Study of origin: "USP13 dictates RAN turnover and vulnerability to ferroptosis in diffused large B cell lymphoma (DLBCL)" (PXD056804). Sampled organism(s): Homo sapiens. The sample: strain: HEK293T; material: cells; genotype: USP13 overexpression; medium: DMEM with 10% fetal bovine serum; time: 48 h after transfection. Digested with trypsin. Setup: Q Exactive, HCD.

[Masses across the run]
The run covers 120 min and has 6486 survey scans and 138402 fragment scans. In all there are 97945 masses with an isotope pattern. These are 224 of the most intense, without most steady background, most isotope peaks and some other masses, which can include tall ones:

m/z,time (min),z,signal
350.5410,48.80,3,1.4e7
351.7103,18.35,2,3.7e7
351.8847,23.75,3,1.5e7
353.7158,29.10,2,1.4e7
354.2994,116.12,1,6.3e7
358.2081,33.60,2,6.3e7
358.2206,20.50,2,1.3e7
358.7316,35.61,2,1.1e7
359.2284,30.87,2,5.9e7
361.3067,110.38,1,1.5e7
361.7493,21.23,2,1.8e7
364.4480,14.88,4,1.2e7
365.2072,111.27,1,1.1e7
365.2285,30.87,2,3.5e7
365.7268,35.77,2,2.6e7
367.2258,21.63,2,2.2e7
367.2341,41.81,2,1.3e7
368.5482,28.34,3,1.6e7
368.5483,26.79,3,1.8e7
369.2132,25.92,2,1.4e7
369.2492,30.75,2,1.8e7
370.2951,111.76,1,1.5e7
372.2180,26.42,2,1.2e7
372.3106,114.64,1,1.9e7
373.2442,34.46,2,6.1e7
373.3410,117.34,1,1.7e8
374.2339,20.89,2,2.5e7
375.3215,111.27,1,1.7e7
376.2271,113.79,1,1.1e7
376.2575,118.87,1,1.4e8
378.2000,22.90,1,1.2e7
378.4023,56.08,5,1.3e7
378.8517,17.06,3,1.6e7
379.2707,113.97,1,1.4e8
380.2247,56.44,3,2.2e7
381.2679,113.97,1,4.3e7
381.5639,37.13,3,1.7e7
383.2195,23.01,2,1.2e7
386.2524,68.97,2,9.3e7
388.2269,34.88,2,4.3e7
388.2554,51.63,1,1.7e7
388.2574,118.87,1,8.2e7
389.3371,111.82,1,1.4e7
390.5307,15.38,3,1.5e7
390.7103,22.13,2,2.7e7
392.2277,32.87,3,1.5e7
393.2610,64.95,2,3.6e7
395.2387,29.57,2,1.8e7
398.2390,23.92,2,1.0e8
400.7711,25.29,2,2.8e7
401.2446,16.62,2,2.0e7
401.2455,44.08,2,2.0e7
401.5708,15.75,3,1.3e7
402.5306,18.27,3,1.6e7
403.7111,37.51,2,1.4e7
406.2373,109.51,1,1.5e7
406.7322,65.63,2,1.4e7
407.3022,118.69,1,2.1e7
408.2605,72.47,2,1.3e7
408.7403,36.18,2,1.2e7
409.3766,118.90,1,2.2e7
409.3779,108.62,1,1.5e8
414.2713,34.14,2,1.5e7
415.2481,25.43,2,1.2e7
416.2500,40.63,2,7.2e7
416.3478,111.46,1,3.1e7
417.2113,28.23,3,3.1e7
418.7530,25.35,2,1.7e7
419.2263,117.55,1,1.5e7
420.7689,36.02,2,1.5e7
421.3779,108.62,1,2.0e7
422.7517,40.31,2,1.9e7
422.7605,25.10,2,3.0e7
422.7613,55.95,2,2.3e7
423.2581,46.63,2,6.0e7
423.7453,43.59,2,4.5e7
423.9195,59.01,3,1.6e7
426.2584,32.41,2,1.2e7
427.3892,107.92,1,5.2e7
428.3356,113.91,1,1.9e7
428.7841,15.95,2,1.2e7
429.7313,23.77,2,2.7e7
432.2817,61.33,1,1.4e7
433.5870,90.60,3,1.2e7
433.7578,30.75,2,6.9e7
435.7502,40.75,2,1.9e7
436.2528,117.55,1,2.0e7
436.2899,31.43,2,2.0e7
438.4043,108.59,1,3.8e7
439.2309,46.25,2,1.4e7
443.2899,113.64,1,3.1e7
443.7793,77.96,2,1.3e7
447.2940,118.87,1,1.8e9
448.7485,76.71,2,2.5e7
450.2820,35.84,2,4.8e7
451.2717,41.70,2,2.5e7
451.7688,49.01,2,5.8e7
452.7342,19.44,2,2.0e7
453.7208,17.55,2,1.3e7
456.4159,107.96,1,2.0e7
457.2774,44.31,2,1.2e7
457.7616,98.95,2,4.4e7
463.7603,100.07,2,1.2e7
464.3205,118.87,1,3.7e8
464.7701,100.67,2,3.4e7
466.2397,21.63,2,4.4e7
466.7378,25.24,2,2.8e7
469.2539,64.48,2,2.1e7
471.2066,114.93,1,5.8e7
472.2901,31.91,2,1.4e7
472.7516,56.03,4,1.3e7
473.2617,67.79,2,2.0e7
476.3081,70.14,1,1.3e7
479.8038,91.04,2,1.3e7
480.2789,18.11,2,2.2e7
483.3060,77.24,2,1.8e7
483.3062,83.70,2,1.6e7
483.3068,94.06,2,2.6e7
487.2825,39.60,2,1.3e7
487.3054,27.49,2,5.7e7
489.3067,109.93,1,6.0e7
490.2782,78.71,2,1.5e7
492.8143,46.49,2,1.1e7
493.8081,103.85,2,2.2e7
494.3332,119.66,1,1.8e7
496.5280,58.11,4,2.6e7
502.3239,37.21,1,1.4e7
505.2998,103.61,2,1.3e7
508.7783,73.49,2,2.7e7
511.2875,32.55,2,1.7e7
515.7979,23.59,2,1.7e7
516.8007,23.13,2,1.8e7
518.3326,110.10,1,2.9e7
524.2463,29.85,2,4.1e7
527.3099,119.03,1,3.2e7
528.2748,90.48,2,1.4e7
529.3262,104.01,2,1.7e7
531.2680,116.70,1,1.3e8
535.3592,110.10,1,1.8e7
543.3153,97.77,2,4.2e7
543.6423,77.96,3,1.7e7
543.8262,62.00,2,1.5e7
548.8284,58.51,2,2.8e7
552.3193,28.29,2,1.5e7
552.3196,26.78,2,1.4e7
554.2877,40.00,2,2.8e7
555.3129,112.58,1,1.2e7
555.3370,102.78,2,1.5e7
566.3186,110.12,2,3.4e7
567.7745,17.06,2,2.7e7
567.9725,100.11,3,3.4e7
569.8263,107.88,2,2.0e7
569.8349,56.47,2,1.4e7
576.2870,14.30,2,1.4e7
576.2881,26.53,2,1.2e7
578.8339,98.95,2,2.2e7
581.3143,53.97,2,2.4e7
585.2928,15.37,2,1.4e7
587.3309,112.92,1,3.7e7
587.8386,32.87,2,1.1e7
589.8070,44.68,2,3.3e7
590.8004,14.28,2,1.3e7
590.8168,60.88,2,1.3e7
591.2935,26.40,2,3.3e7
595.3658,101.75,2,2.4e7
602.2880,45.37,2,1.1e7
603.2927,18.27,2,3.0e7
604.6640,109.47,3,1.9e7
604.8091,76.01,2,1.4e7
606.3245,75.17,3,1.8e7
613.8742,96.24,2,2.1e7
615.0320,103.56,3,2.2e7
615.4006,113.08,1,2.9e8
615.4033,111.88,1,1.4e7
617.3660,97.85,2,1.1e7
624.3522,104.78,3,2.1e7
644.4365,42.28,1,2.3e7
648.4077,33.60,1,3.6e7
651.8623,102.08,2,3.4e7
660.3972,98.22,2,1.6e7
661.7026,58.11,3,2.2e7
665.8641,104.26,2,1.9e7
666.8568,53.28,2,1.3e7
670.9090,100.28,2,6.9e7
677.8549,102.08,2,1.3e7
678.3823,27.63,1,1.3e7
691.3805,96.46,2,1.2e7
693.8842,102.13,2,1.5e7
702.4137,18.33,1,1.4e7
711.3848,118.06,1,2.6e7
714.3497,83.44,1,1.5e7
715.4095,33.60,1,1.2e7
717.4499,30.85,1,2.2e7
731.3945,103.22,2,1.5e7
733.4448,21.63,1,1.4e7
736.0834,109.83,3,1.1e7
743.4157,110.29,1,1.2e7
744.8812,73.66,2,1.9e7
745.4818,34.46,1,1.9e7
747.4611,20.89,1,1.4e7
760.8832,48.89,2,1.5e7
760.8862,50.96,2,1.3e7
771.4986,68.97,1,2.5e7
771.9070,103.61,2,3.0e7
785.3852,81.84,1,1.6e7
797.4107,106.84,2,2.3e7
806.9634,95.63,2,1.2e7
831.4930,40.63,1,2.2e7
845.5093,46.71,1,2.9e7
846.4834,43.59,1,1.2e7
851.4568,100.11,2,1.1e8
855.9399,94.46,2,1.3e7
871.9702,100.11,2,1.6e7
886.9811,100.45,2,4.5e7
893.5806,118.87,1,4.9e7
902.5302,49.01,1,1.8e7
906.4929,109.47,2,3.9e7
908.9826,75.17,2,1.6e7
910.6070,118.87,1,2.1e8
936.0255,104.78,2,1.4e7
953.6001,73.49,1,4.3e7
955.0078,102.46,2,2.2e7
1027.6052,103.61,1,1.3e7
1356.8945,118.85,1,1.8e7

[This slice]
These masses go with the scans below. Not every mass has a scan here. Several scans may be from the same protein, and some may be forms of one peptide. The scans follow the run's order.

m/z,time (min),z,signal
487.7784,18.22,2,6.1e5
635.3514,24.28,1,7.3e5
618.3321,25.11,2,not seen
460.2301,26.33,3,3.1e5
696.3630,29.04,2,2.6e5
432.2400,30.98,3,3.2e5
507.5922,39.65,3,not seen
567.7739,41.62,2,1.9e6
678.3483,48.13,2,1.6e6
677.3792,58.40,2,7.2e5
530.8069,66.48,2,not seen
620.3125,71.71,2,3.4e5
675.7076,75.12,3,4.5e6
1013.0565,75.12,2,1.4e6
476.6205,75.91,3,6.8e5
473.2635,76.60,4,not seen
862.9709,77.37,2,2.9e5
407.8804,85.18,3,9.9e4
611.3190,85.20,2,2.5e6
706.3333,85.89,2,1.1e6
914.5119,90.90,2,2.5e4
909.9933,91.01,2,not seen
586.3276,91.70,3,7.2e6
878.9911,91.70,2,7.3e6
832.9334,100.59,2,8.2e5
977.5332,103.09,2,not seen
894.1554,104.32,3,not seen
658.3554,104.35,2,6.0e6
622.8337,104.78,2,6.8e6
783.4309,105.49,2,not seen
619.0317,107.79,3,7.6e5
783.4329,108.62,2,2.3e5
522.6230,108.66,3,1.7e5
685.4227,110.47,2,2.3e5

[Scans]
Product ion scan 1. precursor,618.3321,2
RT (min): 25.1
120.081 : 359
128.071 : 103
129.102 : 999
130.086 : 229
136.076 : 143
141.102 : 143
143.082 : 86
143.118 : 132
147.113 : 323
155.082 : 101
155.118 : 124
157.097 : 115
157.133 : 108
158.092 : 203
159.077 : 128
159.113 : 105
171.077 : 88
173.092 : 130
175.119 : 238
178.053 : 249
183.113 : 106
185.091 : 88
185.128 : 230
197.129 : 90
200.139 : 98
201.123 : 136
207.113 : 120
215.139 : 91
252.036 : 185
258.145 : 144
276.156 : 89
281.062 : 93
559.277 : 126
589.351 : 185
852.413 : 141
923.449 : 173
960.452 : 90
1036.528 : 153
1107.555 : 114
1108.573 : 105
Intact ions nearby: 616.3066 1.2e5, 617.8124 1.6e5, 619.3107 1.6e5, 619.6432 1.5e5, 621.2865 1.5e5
Peak identities: 147.11 is y1; 276.16 is y2; 852.41 is y8; 923.45 is y9; 1036.53 is y10; 1107.56 is y11; 200.14 is b2; 129.10 is y1-H2O; 130.09 is y1-NH3; 258.15 is y2-H2O; 183.11 is b2-NH3; 136.08 is immonium Y
Interpretation: KALAAAGYDVEK (firm)
From: Histone H1.4 (H1-4, P10412) (or a close relative)

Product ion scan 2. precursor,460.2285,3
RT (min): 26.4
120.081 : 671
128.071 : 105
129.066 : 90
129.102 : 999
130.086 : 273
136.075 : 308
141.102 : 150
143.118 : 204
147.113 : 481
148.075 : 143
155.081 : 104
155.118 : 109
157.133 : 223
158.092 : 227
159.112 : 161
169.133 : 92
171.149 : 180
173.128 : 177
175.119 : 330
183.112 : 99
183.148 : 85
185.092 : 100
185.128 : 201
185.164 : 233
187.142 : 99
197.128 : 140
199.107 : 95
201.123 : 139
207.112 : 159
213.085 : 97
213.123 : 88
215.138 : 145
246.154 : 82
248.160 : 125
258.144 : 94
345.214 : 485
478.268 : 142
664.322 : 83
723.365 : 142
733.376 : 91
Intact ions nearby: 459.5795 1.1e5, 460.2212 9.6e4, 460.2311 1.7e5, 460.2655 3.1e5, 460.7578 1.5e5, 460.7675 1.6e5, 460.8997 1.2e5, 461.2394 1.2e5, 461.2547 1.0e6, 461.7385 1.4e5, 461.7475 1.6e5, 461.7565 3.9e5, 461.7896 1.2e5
Peak identities: 147.11 is y1; 345.21 is y3; 129.10 is b2++; 258.14 is b4++; 130.09 is y1-NH3
Interpretation: KKEEEEEETPK selected as M+3 (tentative)
From: DNA ligase 1 (LIG1, P18858), if the peptide is right

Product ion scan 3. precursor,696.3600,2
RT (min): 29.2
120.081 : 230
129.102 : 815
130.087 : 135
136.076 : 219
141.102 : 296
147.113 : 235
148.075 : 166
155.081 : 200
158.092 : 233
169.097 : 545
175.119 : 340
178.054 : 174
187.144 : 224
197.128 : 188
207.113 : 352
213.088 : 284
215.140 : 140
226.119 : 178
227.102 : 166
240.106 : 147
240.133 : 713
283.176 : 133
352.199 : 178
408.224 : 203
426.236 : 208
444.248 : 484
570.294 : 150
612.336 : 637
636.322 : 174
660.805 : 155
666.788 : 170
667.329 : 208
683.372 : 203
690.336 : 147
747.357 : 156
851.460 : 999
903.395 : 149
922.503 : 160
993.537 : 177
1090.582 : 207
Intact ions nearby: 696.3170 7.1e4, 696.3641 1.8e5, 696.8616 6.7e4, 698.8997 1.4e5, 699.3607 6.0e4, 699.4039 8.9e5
Peak identities: 147.11 is y1; 444.25 is y4; 612.34 is y6; 683.37 is y7; 851.46 is y9; 426.24 is y9++; 922.50 is y10; 993.54 is y11; 1090.58 is y12; 129.10 is y1-H2O; 130.09 is y1-NH3; 213.09 is b2-H2O; 240.13 is int. APA; 408.22 is int. PAAPA
Interpretation: ETAPAAPAAPAPAEK (firm)
From: Histone H1.4 (H1-4, P10412)

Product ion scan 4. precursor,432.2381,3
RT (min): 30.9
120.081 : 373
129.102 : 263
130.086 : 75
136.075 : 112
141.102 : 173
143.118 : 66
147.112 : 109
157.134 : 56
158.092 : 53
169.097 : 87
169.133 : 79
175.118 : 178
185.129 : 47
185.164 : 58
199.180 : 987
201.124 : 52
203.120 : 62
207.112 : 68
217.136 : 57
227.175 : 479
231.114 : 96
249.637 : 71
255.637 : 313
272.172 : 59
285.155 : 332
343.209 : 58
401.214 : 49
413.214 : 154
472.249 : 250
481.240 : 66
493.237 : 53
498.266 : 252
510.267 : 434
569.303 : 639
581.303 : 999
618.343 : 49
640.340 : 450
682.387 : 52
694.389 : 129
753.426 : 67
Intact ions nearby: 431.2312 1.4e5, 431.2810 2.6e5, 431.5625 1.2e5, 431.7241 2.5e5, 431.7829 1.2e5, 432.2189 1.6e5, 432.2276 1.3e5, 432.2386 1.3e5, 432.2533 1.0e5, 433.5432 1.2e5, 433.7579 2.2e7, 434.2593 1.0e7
Peak identities: 147.11 is y1; 581.30 is y4; 694.39 is y5; 618.34 is y10++; 401.21 is b4; 498.27 is b5; 130.09 is y1-NH3; 129.10 is a2; 120.08 is immonium F
Interpretation: GVPFPTLTWFK selected as M+2 (firm)
From: Titin (TTN, Q8WZ42)

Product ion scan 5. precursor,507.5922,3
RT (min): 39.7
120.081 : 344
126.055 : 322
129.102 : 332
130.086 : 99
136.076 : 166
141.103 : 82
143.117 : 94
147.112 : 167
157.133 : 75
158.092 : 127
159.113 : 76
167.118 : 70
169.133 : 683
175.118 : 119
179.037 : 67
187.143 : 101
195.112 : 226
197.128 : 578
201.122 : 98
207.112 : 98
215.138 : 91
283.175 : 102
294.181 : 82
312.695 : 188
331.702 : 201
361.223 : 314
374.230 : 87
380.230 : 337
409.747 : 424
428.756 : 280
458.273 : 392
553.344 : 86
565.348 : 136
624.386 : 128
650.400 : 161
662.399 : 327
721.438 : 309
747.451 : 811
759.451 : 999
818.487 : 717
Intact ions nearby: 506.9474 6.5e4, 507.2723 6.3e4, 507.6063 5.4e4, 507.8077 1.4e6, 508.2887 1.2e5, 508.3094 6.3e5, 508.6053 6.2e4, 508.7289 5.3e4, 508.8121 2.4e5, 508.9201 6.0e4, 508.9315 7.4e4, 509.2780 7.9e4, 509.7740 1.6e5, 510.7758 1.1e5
Peak identities: 147.11 is y1; 650.40 is y5; 747.45 is y6; 374.23 is y6++; 818.49 is y7; 409.75 is y7++; 458.27 is y8++; 129.10 is y1-H2O; 130.09 is y1-NH3; 201.12 is y2-NH3; 136.08 is immonium Y
Interpretation: DEEETPAPIYRAK selected as M+2 (good)
From: E3 ubiquitin-protein ligase HERC2 (HERC2, O95714)

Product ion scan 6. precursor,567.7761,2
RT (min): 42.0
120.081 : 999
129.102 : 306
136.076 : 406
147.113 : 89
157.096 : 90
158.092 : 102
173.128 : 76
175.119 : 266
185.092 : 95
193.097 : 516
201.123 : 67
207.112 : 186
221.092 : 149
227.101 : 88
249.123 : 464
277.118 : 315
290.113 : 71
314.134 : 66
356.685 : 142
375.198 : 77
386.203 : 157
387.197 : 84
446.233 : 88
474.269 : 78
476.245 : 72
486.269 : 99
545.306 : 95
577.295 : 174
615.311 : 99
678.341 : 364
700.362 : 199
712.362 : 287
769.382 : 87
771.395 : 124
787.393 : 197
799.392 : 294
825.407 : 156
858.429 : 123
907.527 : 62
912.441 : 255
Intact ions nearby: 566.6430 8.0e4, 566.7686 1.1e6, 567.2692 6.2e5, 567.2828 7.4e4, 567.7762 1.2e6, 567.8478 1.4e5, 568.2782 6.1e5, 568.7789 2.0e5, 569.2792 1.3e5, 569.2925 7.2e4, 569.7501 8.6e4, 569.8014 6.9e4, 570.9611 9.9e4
Peak identities: 375.20 is y3; 446.23 is y4; 545.31 is y5; 771.40 is y7; 386.20 is y7++; 858.43 is y8; 277.12 is b2; 249.12 is a2; 314.13 is int. ESP; 120.08 is immonium F
Interpretation: FESPEVAERA (firm)
From: Heterogeneous nuclear ribonucleoprotein M (HNRNPM, P52272)

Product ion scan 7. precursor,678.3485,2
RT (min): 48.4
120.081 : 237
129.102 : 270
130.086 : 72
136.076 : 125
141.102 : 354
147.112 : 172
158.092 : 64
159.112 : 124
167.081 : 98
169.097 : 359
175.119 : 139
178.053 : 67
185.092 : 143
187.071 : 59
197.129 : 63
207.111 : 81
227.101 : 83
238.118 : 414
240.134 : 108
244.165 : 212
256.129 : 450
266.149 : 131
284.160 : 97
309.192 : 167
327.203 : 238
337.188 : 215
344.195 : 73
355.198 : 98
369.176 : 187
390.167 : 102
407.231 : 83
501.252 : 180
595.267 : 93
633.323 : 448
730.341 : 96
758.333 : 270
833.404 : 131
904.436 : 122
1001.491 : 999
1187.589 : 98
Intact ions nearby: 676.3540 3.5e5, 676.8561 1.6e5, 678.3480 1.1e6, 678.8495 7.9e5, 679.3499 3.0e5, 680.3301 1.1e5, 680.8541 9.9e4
Peak identities: 147.11 is y1; 244.17 is y2; 407.23 is y3; 633.32 is y5; 833.40 is y7; 904.44 is y8; 1001.49 is y9; 501.25 is y9++; 1187.59 is y11; 169.10 is b2; 256.13 is b3; 355.20 is b4; 129.10 is y1-H2O; 130.09 is y1-NH3; 238.12 is b3-H2O; 337.19 is b4-H2O; 141.10 is a2; 327.20 is a4; 167.08 is int. PS-H2O; 185.09 is int. PS; 197.13 is int. VP; 227.10 is int. EP; 240.13 is int. PAA; 266.15 is int. PSV-H2O; 284.16 is int. PSV; 369.18 is int. PAAE; 390.17 is int. PEY; 595.27 is int. PAAEPE; 136.08 is immonium Y
Interpretation: APSVPAAEPEYPK (firm)
From: Adenylate kinase 2, mitochondrial (AK2, P54819)

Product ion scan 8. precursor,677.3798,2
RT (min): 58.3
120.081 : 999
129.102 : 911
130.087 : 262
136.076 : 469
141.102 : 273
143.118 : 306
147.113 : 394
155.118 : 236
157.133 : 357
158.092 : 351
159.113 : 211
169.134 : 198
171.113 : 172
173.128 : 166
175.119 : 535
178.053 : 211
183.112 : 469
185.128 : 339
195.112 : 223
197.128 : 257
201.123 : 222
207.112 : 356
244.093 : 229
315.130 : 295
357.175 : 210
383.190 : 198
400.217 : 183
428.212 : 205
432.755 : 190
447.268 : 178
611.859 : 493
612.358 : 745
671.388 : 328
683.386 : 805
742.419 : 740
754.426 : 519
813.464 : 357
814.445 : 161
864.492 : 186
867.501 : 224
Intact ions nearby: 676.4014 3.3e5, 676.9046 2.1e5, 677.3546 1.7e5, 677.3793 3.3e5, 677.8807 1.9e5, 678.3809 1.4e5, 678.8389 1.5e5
Peak identities: 175.12 is y1; 742.42 is y6; 357.18 is b3; 428.21 is b4; 158.09 is y1-NH3; 400.22 is a4
Interpretation: QVEAALQPQTLR (fair)
From: Serpin A11 (SERPINA11, Q86U17), if the peptide is right

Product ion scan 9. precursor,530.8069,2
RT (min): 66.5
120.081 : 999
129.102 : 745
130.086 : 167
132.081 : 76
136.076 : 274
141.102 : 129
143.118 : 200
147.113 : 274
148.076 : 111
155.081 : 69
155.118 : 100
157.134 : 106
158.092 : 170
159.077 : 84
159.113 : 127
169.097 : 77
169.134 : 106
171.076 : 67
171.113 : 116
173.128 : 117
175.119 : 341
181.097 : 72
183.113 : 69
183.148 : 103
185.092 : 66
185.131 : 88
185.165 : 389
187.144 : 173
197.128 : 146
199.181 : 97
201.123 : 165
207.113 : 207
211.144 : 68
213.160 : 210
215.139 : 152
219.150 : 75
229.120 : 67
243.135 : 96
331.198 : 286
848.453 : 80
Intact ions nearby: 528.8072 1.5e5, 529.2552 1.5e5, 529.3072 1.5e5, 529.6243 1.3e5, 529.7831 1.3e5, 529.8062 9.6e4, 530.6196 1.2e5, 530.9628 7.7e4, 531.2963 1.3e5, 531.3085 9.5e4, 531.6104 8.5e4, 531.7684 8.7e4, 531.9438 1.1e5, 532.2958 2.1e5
Peak identities: 147.11 is y1; 331.20 is y3; 848.45 is y8; 213.16 is b2; 129.10 is y1-H2O; 130.09 is y1-NH3; 185.17 is a2; 120.08 is immonium F
Interpretation: VIVFDGVPSK (speculative)
From: ATP-binding cassette sub-family E member 1 (ABCE1, P61221), if the peptide is right

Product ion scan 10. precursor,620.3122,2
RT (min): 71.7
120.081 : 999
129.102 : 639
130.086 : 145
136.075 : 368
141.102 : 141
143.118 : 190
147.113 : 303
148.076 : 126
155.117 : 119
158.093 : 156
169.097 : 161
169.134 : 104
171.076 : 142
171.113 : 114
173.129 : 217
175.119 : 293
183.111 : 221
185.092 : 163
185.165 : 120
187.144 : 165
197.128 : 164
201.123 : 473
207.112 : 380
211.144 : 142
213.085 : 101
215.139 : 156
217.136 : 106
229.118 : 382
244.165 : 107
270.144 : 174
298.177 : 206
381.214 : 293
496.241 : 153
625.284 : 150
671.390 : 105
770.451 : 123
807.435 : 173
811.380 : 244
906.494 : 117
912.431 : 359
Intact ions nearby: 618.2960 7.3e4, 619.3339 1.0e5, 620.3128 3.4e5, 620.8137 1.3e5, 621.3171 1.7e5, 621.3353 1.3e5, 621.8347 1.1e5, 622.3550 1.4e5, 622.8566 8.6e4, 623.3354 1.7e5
Peak identities: 381.21 is y3; 496.24 is y4; 625.28 is y5; 811.38 is y7; 912.43 is y8; 229.12 is b2; 201.12 is a2; 136.08 is immonium Y
Interpretation: LDVTSVEDYKA (firm)
From: T-complex protein 1 subunit epsilon (CCT5, P48643)

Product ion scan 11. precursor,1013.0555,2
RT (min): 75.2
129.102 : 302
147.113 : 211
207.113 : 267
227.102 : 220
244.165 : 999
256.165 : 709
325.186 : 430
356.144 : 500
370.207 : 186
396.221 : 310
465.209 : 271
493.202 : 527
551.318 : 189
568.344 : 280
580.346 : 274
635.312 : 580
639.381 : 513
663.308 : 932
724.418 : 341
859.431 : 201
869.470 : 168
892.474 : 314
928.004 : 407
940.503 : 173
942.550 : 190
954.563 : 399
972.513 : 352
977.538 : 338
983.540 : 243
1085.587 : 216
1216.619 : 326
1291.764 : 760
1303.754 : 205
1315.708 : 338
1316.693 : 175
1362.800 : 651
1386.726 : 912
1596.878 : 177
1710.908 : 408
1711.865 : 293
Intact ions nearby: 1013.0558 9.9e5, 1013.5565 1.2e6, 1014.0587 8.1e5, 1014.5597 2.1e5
Peak identities: 639.38 is y6; 940.50 is y9; 1362.80 is y13; 928.00 is y17++; 663.31 is b6; 859.43 is b8; 972.51 is b9; 1085.59 is b10; 1386.73 is b13; 1596.88 is b15; 1710.91 is b16; 635.31 is a6; 325.19 is int. PLN; 356.14 is int. PEE; 396.22 is int. APLN; 493.20 is int. PEEH
Interpretation: VAPEEHPVLLTEAPLNPKA (firm)
From: Actin, cytoplasmic 2 (ACTG1, P63261) (or a close relative)

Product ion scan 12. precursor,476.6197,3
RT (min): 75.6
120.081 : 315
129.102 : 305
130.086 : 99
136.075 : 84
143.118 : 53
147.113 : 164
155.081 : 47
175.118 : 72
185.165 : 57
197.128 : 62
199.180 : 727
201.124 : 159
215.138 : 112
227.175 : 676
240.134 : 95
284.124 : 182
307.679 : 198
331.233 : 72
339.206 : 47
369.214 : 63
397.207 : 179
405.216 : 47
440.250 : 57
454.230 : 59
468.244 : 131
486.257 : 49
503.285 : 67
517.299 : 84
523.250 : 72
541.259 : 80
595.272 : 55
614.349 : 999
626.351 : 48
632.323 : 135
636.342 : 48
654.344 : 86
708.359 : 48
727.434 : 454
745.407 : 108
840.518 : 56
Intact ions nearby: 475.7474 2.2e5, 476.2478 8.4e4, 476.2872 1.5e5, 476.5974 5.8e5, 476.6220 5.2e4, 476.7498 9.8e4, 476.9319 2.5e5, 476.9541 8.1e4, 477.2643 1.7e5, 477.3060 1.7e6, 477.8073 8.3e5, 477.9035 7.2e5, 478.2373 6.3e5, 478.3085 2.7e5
Peak identities: no ion series assigned
Interpretation: unknown

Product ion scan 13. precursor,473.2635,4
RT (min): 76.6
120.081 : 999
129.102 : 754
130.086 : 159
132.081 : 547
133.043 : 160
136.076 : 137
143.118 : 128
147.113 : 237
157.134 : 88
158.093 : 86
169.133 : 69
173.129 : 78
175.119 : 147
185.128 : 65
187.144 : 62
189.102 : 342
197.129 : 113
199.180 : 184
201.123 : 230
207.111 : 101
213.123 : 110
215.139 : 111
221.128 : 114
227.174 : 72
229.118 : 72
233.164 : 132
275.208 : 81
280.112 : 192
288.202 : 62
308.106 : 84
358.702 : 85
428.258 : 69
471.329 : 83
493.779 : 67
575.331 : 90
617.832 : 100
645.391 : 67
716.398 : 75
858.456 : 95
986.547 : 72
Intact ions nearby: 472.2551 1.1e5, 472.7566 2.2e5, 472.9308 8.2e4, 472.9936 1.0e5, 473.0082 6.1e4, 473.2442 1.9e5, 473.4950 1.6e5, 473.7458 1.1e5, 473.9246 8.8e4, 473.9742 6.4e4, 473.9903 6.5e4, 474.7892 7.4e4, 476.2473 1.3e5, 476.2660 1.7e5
Peak identities: 175.12 is y1; 575.33 is y4; 858.46 is b8; 986.55 is b9; 493.78 is b9++; 158.09 is y1-NH3
Interpretation: IPHQSPPTKVTEWITR (tentative) / KSTKQAFAGQVDLDLLR (speculative)
From: Msx2-interacting protein (SPEN, Q96T58), if the peptide is right

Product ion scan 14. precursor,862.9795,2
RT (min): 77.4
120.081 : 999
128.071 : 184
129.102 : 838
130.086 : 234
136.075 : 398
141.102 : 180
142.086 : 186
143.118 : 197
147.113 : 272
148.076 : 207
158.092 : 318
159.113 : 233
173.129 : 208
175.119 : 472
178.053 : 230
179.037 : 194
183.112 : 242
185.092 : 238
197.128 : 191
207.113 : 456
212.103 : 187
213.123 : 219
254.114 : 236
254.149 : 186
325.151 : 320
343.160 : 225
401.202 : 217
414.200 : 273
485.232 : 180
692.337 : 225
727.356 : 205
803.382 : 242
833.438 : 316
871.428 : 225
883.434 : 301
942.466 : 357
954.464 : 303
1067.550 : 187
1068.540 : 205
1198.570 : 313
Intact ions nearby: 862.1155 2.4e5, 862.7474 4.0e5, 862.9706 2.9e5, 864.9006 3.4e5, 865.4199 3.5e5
Peak identities: 692.34 is y8; 942.47 is y10; 401.20 is b4; 183.11 is b2-H2O; 254.15 is b3-H2O; 173.13 is a2
Interpretation: VTAEVVLAHLGGGSTSRA (tentative) / RM(ox)PTRFHINQPALK (speculative)
From: Dolichyl-diphosphooligosaccharide--protein glycosyltransferase subunit 1 (RPN1, P04843), if the peptide is right

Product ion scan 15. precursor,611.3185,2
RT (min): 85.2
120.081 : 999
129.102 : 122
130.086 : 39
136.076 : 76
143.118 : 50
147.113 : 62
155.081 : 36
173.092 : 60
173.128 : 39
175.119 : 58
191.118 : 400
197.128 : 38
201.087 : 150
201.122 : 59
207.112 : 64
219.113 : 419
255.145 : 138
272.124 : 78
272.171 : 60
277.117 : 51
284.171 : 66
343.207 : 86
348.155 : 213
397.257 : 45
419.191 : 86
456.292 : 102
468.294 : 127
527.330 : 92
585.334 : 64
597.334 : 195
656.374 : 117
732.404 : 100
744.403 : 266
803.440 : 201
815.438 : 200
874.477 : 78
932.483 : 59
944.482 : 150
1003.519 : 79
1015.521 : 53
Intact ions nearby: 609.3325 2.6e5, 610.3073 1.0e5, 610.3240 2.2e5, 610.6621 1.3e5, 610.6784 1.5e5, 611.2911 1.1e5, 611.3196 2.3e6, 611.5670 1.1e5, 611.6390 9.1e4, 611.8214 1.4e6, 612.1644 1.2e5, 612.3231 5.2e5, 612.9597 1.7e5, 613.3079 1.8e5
Peak identities: 343.21 is y3; 456.29 is y4; 527.33 is y5; 656.37 is y6; 803.44 is y7; 874.48 is y8; 1003.52 is y9; 219.11 is b2; 348.16 is b3; 419.19 is b4; 191.12 is a2; 173.09 is int. AE-CO; 201.09 is int. AE; 272.12 is int. AEA; 277.12 is int. FE; 120.08 is immonium F
Interpretation: FAEAFEAIPRA (firm)
From: T-complex protein 1 subunit theta (CCT8, P50990)

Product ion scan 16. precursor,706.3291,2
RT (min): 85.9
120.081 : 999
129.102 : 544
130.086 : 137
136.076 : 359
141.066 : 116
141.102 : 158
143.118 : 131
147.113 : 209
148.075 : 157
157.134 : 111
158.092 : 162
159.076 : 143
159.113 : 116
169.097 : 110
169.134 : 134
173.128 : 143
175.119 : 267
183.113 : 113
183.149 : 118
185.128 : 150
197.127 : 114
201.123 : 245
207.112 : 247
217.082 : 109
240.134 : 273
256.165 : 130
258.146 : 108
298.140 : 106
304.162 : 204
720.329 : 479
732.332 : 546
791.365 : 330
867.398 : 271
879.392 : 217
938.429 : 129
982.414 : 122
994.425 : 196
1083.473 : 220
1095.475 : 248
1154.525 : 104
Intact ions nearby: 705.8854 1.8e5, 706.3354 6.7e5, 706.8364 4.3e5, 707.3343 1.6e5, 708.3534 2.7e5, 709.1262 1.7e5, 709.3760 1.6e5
Peak identities: 791.37 is y7; 938.43 is y8; 1154.53 is y10; 159.08 is b2; 258.15 is b3; 141.07 is b2-H2O; 240.13 is b3-H2O; 120.08 is immonium F
Interpretation: GTVTDFPGFDERA (fair)
From: Annexin A5 (ANXA5, P08758), if the peptide is right

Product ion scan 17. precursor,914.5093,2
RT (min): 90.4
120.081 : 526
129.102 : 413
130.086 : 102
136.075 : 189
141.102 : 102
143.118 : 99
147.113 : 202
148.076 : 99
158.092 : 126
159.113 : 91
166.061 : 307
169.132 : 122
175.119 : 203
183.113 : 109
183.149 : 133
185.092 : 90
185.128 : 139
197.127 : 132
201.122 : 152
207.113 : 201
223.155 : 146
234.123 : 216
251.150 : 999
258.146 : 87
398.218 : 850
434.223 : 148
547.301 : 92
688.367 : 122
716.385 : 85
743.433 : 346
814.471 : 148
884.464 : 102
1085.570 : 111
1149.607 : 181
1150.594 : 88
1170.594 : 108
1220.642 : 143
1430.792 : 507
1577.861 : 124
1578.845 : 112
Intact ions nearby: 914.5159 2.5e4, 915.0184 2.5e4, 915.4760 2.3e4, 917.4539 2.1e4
Peak identities: 814.47 is y8; 1149.61 is y11; 1220.64 is y12; 1430.79 is y14; 1577.86 is y15; 251.15 is b2; 398.22 is b3; 201.12 is y2-NH3; 547.30 is b10-H2O++; 223.16 is a2; 169.13 is int. PV-CO; 185.13 is int. LA; 197.13 is int. PV; 258.15 is int. EK; 120.08 is immonium F; 136.08 is immonium Y
Interpretation: IHFPLATYAPVISAEKA (good)
From: Tubulin alpha-1B chain (TUBA1B, P68363) (or a close relative)

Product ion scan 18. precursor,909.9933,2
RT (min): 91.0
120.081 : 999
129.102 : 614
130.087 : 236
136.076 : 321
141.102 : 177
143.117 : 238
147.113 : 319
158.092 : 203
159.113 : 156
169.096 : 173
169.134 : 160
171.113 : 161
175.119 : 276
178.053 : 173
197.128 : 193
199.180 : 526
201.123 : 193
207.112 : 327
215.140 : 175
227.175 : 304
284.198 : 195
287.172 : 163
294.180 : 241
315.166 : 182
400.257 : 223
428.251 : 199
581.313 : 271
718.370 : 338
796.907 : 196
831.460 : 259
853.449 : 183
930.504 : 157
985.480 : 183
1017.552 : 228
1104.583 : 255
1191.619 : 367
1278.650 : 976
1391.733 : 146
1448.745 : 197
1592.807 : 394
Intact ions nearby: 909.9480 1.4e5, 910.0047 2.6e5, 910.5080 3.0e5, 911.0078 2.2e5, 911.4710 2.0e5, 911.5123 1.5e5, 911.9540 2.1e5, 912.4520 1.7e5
Peak identities: 147.11 is y1; 294.18 is y2; 581.31 is y5; 718.37 is y6; 831.46 is y7; 1017.55 is y9; 1104.58 is y10; 1191.62 is y11; 1278.65 is y12; 1391.73 is y13; 1448.75 is y14; 1592.81 is y16; 796.91 is y16++; 853.45 is y17++; 227.18 is b2; 284.20 is b3; 428.25 is b5; 129.10 is y1-H2O; 130.09 is y1-NH3; 199.18 is a2; 400.26 is a5; 143.12 is int. LG-CO; 171.11 is int. LG; 201.12 is int. IS; 315.17 is int. LGSG; 120.08 is immonium F
Interpretation: ILGSGISSSSVLHGMVFK (firm)
From: T-complex protein 1 subunit theta (CCT8, P50990)

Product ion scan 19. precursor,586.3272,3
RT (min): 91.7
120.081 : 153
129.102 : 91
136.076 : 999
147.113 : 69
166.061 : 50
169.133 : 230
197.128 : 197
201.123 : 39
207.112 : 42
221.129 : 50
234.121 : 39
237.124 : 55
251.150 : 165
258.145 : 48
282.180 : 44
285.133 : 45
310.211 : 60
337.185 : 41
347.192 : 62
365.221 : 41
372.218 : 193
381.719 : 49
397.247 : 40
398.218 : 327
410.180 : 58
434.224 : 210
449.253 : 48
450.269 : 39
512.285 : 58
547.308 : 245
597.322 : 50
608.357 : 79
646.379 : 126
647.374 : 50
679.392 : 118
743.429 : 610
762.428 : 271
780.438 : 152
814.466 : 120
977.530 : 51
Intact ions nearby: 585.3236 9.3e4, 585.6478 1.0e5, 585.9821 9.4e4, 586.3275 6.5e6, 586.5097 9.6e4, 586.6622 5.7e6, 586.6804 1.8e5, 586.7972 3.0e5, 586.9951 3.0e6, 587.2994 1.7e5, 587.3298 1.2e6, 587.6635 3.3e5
Against scan 17, the neutral mass is about 71.04 Da lighter. Recurring here: scan 17's b2 and b3. Shifted by that mass: scan 17's y8 to 743.43 (y7 here).
Peak identities: 147.11 is y1; 347.19 is y3; 434.22 is y4; 547.31 is y5; 646.38 is y6; 743.43 is y7; 372.22 is y7++; 814.47 is y8; 977.53 is y9; 251.15 is b2; 398.22 is b3; 608.36 is b5; 679.39 is b6; 780.44 is b7; 129.10 is y1-H2O; 258.15 is y2-H2O; 762.43 is b7-H2O; 381.72 is b7-H2O++; 169.13 is int. PV-CO; 197.13 is int. PV; 201.12 is int. IS; 282.18 is int. PLA; 285.13 is int. HF; 310.21 is int. PVI; 397.25 is int. PVIS; 597.32 is int. PVISAE; 120.08 is immonium F; 136.08 is immonium Y
Interpretation: IHFPLATYAPVISAEK (firm)
From: Tubulin alpha-1B chain (TUBA1B, P68363) (or a close relative)

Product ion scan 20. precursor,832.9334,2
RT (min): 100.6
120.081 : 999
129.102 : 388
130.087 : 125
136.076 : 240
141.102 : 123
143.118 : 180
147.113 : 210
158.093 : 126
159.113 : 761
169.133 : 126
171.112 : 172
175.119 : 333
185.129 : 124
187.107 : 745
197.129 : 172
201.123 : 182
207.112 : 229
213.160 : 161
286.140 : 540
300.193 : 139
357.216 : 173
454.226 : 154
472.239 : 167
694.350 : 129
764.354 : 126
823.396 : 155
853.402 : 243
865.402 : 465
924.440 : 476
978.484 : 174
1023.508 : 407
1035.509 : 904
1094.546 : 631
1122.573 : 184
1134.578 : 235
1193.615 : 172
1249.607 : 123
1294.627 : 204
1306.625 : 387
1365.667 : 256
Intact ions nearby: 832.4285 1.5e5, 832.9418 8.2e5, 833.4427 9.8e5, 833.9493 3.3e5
Peak identities: 694.35 is y6; 823.40 is y7; 924.44 is y8; 1094.55 is y10; 1193.62 is y11; 1365.67 is y13; 187.11 is b2; 300.19 is b3; 357.22 is b4; 472.24 is b5; 454.23 is b5-H2O; 159.11 is a2; 143.12 is int. LG-CO; 171.11 is int. LG; 213.16 is int. VL; 286.14 is int. LGD; 120.08 is immonium F
Interpretation: SVLGDVGITEVFSDRA (firm)
From: Alpha-1-antiproteinase (SERPINA1, P34955, Bos taurus), a common contaminant

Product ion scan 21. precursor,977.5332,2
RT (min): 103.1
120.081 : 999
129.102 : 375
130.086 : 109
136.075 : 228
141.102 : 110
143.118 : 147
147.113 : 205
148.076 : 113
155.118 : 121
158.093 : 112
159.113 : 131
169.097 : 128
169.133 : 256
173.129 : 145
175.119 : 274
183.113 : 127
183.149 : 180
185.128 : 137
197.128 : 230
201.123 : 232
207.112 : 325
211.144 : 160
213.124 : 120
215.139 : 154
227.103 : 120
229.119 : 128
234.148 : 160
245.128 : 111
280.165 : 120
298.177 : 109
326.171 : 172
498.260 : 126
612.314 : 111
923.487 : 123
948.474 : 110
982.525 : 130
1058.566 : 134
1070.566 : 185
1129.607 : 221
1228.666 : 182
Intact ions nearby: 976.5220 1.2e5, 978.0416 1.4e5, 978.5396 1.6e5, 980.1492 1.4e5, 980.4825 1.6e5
Peak identities: 612.31 is y6; 982.53 is y10; 1129.61 is y11; 1228.67 is y12; 229.12 is b2; 326.17 is b3; 201.12 is a2; 298.18 is a3; 120.08 is immonium F
Interpretation: DLPVTEAVFSALVTGHARA (good)
From: Leucine-rich PPR motif-containing protein, mitochondrial (LRPPRC, P42704)

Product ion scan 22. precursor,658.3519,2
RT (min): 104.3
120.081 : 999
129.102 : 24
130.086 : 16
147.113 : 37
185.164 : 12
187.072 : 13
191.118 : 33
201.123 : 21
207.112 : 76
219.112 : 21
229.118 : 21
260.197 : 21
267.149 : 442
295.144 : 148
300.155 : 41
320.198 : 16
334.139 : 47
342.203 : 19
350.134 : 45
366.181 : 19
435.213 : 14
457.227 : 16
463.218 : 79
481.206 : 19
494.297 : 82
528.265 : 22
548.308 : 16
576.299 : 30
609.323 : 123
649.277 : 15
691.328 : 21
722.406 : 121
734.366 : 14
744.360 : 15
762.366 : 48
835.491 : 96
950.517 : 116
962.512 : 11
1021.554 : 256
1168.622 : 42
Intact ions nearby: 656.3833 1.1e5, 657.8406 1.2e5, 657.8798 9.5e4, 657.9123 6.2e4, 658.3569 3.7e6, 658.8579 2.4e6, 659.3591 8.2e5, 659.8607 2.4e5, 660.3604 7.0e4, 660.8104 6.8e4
Peak identities: 494.30 is y4; 609.32 is y5; 722.41 is y6; 835.49 is y7; 950.52 is y8; 1021.55 is y9; 1168.62 is y10; 295.14 is b2; 366.18 is b3; 481.21 is b4; 201.12 is y2-NH3; 576.30 is y10-NH3++; 267.15 is a2; 187.07 is int. AD; 191.12 is int. FA-CO; 219.11 is int. FA; 229.12 is int. DL; 300.16 is int. ADL; 334.14 is int. FAD; 342.20 is int. DLL; 457.23 is int. DLLD; 120.08 is immonium F
Interpretation: FFADLLDYIKA (firm)
From: Hypoxanthine-guanine phosphoribosyltransferase (HPRT1, P00492)

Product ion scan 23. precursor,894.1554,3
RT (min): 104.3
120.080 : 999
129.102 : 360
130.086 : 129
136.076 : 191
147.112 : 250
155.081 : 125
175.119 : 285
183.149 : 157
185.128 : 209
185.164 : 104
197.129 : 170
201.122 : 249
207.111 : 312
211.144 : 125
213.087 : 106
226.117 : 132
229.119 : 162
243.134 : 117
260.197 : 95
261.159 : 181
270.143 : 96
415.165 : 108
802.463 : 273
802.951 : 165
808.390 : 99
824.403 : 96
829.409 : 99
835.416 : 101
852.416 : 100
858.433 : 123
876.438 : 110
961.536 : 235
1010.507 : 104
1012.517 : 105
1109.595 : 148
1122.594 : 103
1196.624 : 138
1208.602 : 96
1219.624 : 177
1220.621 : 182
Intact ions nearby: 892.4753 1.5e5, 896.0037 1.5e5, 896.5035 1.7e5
Peak identities: 147.11 is y1; 260.20 is y2; 129.10 is y1-H2O; 130.09 is y1-NH3
Interpretation: APIRMM(ox)ITSQDVLHSWAVPTLGLK (speculative) / APIRM(ox)MITSQDVLHSWAVPTLGLK (speculative) / PISKSKTDLPEEKPDATPQNPFLK (speculative)
From: Cytochrome c oxidase subunit 2 (MT-CO2, P00403), if the peptide is right

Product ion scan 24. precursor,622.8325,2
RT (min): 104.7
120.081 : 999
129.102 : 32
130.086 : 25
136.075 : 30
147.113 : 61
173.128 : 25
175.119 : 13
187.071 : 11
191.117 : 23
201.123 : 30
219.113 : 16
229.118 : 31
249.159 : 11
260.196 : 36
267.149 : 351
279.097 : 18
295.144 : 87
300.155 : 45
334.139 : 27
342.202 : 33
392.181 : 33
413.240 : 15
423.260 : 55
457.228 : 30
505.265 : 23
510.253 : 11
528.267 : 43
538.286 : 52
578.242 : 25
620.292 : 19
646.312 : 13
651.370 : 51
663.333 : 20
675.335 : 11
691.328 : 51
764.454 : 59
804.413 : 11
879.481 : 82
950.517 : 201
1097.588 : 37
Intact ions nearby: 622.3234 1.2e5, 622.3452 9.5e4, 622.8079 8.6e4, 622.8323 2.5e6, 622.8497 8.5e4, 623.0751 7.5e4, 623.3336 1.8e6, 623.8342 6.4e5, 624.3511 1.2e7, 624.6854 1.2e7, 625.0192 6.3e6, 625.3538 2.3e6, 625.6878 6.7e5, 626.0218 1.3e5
Compared with scan 22, this peptide measures about 71.04 Da lighter. Shared peaks include that scan's b2. Moved by the same mass: scan 22's y4 to 423.26 (y3 here), y5 to 538.29 (y4 here), y6 to 651.37 (y5 here), y7 to 764.45 (y6 here), y8 to 879.48 (y7 here).
Peak identities: 147.11 is y1; 260.20 is y2; 423.26 is y3; 538.29 is y4; 651.37 is y5; 764.45 is y6; 879.48 is y7; 950.52 is y8; 1097.59 is y9; 295.14 is b2; 129.10 is y1-H2O; 130.09 is y1-NH3; 267.15 is a2; 187.07 is int. AD; 191.12 is int. FA-CO; 201.12 is int. DL-CO; 219.11 is int. FA; 229.12 is int. DL; 279.10 is int. DY; 300.16 is int. ADL; 334.14 is int. FAD; 342.20 is int. DLL; 392.18 is int. LDY; 413.24 is int. ADLL; 457.23 is int. DLLD; 505.27 is int. LLDY; 120.08 is immonium F; 136.08 is immonium Y
Interpretation: FFADLLDYIK (firm)
From: Hypoxanthine-guanine phosphoribosyltransferase (HPRT1, P00492)

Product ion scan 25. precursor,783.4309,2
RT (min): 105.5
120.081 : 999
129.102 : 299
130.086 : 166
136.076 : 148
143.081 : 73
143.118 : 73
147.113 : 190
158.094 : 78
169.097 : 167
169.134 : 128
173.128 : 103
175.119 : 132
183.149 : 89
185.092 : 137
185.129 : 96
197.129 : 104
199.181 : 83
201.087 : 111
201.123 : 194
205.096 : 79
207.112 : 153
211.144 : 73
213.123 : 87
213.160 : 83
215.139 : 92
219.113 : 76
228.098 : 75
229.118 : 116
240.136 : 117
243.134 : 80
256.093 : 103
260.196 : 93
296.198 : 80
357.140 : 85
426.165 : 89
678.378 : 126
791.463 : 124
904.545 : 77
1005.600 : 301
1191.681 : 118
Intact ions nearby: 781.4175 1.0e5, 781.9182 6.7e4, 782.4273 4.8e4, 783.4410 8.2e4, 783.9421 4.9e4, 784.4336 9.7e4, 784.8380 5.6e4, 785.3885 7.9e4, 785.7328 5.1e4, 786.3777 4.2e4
Peak identities: 147.11 is y1; 260.20 is y2; 678.38 is y6; 791.46 is y7; 904.55 is y8; 1005.60 is y9; 1191.68 is y11; 129.10 is y1-H2O; 130.09 is y1-NH3; 256.09 is b3-H2O; 357.14 is b4-H2O; 143.08 is int. AA; 173.13 is int. VT-CO; 185.13 is int. LA; 197.13 is int. TL-H2O; 201.09 is int. AE; 201.12 is int. VT; 215.14 is int. TL; 120.08 is immonium F
Interpretation: DGTTSVTLLAAEFLK (firm)
From: T-complex protein 1 subunit eta (CCT7, Q99832)

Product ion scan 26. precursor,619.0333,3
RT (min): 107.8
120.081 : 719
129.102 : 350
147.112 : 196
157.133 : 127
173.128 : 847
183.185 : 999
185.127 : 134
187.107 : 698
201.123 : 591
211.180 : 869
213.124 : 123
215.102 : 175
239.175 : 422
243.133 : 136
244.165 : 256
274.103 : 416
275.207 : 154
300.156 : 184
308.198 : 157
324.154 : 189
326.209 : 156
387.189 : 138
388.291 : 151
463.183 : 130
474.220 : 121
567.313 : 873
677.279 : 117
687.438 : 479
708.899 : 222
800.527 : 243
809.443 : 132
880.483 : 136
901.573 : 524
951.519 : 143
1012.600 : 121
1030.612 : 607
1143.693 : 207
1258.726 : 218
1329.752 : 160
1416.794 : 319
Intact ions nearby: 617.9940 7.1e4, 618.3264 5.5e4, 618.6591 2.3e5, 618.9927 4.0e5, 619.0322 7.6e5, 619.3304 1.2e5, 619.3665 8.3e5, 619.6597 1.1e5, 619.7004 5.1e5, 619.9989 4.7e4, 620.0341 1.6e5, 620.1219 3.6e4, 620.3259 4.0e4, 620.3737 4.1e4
Peak identities: 213.12 is y2; 326.21 is y3; 185.13 is b2; 951.52 is b9; 1329.75 is b13; 1416.79 is b14; 708.90 is b14++; 308.20 is y3-H2O; 157.13 is a2
Interpretation: ALEKEPVPSALPPSLIPP (tentative)
From: Epidermal growth factor receptor substrate 15-like 1 (EPS15L1, Q9UBC2), if the peptide is right

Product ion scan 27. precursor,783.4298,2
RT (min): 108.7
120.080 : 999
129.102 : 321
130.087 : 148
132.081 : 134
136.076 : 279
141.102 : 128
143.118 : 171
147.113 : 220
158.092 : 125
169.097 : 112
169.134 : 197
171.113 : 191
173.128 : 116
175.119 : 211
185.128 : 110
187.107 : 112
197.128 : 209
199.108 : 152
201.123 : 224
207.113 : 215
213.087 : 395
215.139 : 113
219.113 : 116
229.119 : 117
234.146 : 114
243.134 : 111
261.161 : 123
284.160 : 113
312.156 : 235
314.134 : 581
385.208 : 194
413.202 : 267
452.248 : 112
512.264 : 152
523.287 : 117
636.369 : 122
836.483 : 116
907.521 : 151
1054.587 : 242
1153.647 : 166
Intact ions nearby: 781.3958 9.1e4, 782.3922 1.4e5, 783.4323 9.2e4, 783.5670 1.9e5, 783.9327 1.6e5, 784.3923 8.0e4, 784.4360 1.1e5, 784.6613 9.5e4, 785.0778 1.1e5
Peak identities: 147.11 is y1; 234.15 is y2; 452.25 is y4; 523.29 is y5; 636.37 is y6; 836.48 is y8; 907.52 is y9; 1054.59 is y10; 1153.65 is y11; 199.11 is b2; 314.13 is b3; 413.20 is b4; 512.26 is b5; 129.10 is y1-H2O; 130.09 is y1-NH3; 171.11 is a2; 385.21 is a4; 173.13 is int. SI-CO; 185.13 is int. LA; 201.12 is int. SI; 213.09 is int. PD; 219.11 is int. FA; 312.16 is int. PDV; 120.08 is immonium F
Interpretation: TPDVVFASILAAFSK (firm)
From: Adenylate kinase 2, mitochondrial (AK2, P54819)

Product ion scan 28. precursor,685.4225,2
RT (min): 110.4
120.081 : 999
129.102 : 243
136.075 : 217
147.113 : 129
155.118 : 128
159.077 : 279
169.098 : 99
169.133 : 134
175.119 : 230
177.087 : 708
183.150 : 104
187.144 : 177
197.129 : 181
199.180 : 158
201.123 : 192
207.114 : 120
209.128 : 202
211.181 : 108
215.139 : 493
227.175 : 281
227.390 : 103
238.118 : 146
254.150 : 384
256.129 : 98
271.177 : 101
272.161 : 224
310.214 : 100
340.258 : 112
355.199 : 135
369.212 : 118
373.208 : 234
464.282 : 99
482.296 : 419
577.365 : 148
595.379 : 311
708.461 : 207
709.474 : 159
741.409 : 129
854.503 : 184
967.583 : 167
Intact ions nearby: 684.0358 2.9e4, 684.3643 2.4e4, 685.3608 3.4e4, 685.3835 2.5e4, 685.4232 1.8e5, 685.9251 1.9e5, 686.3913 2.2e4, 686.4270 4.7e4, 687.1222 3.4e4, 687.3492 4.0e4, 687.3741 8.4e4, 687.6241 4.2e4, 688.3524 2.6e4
Peak identities: 177.09 is y2; 159.08 is b2; 272.16 is b3; 373.21 is b4; 741.41 is b8; 854.50 is b9; 967.58 is b10; 254.15 is b3-H2O; 355.20 is b4-H2O; 238.12 is int. TPG-H2O; 256.13 is int. TPG; 340.26 is int. ILI; 369.21 is int. ITPG; 482.30 is int. PGTIL; 595.38 is int. PGTILI
Interpretation: ASITPGTILIILTG (firm)
From: Large ribosomal subunit protein eL6 (RPL6, Q02878)

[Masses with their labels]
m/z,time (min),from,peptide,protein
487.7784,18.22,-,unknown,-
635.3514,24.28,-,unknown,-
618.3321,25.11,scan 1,KALAAAGYDVEK,H1-4 (or a close relative)
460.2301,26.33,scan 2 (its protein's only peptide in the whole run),KKEEEEEETPK selected as M+3 (only a guess),"LIG1, if the peptide is right (rests on one peptide)"
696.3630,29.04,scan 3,ETAPAAPAAPAPAEK,H1-4
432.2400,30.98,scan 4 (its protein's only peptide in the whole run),GVPFPTLTWFK selected as M+2,TTN (rests on one peptide)
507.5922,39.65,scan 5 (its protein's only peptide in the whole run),DEEETPAPIYRAK selected as M+2,HERC2 (rests on one peptide)
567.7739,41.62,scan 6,FESPEVAERA,HNRNPM
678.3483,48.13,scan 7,APSVPAAEPEYPK,AK2
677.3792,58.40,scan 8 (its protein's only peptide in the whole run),QVEAALQPQTLR (uncertain),"SERPINA11, if the peptide is right (rests on one peptide)"
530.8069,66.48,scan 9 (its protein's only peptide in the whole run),VIVFDGVPSK (only a guess),"ABCE1, if the peptide is right (rests on one peptide)"
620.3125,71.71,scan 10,LDVTSVEDYKA,CCT5
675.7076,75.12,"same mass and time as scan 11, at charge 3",VAPEEHPVLLTEAPLNPKA,ACTG1 (or a close relative)
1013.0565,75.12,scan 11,VAPEEHPVLLTEAPLNPKA,ACTG1 (or a close relative)
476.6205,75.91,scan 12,unknown,-
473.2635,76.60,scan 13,IPHQSPPTKVTEWITR (uncertain),"SPEN, if the peptide is right"
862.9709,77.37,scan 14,VTAEVVLAHLGGGSTSRA (uncertain),"RPN1, if the peptide is right"
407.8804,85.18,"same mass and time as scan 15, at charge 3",FAEAFEAIPRA,CCT8
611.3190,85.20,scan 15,FAEAFEAIPRA,CCT8
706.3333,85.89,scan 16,GTVTDFPGFDERA (uncertain),"ANXA5, if the peptide is right"
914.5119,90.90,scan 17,IHFPLATYAPVISAEKA,TUBA1B (or a close relative)
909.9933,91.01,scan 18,ILGSGISSSSVLHGMVFK,CCT8
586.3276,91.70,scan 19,IHFPLATYAPVISAEK,TUBA1B (or a close relative)
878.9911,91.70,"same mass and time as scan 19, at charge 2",IHFPLATYAPVISAEK,TUBA1B (or a close relative)
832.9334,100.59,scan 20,SVLGDVGITEVFSDRA,"SERPINA1 of Bos taurus, a contaminant"
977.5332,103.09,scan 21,DLPVTEAVFSALVTGHARA,LRPPRC
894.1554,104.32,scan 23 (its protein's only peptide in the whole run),APIRMM(ox)ITSQDVLHSWAVPTLGLK (only a guess),"MT-CO2, if the peptide is right (rests on one peptide)"
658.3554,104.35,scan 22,FFADLLDYIKA,HPRT1
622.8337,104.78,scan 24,FFADLLDYIK,HPRT1
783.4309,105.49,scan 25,DGTTSVTLLAAEFLK,CCT7
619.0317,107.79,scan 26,ALEKEPVPSALPPSLIPP (uncertain),"EPS15L1, if the peptide is right"
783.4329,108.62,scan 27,TPDVVFASILAAFSK,AK2
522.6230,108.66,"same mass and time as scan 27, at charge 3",TPDVVFASILAAFSK,AK2
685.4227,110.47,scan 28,ASITPGTILIILTG,RPL6

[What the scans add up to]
- Scans 1 and 3: 2 peptides of Histone H1.4 (H1-4, P10412). These scans cover residues 3-17 and 64-75 of its 219 residues. 1 of the peptides could also come from a close relative.
- Scans 7 and 27: 2 peptides of Adenylate kinase 2, mitochondrial (AK2, P54819). These scans cover residues 2-14 and 215-229 of its 239 residues.
- Scans 15 and 18: 2 peptides of T-complex protein 1 subunit theta (CCT8, P50990). These scans cover residues 207-224 and 441-451 of its 548 residues.
- Scans 17 and 19: 2 peptides of Tubulin alpha-1B chain (TUBA1B, P68363). These scans cover residues 265-281 of its 451 residues. Each could also come from a close relative.
- Scans 22 and 24: 2 peptides of Hypoxanthine-guanine phosphoribosyltransferase (HPRT1, P00492). These scans cover residues 74-84 of its 218 residues.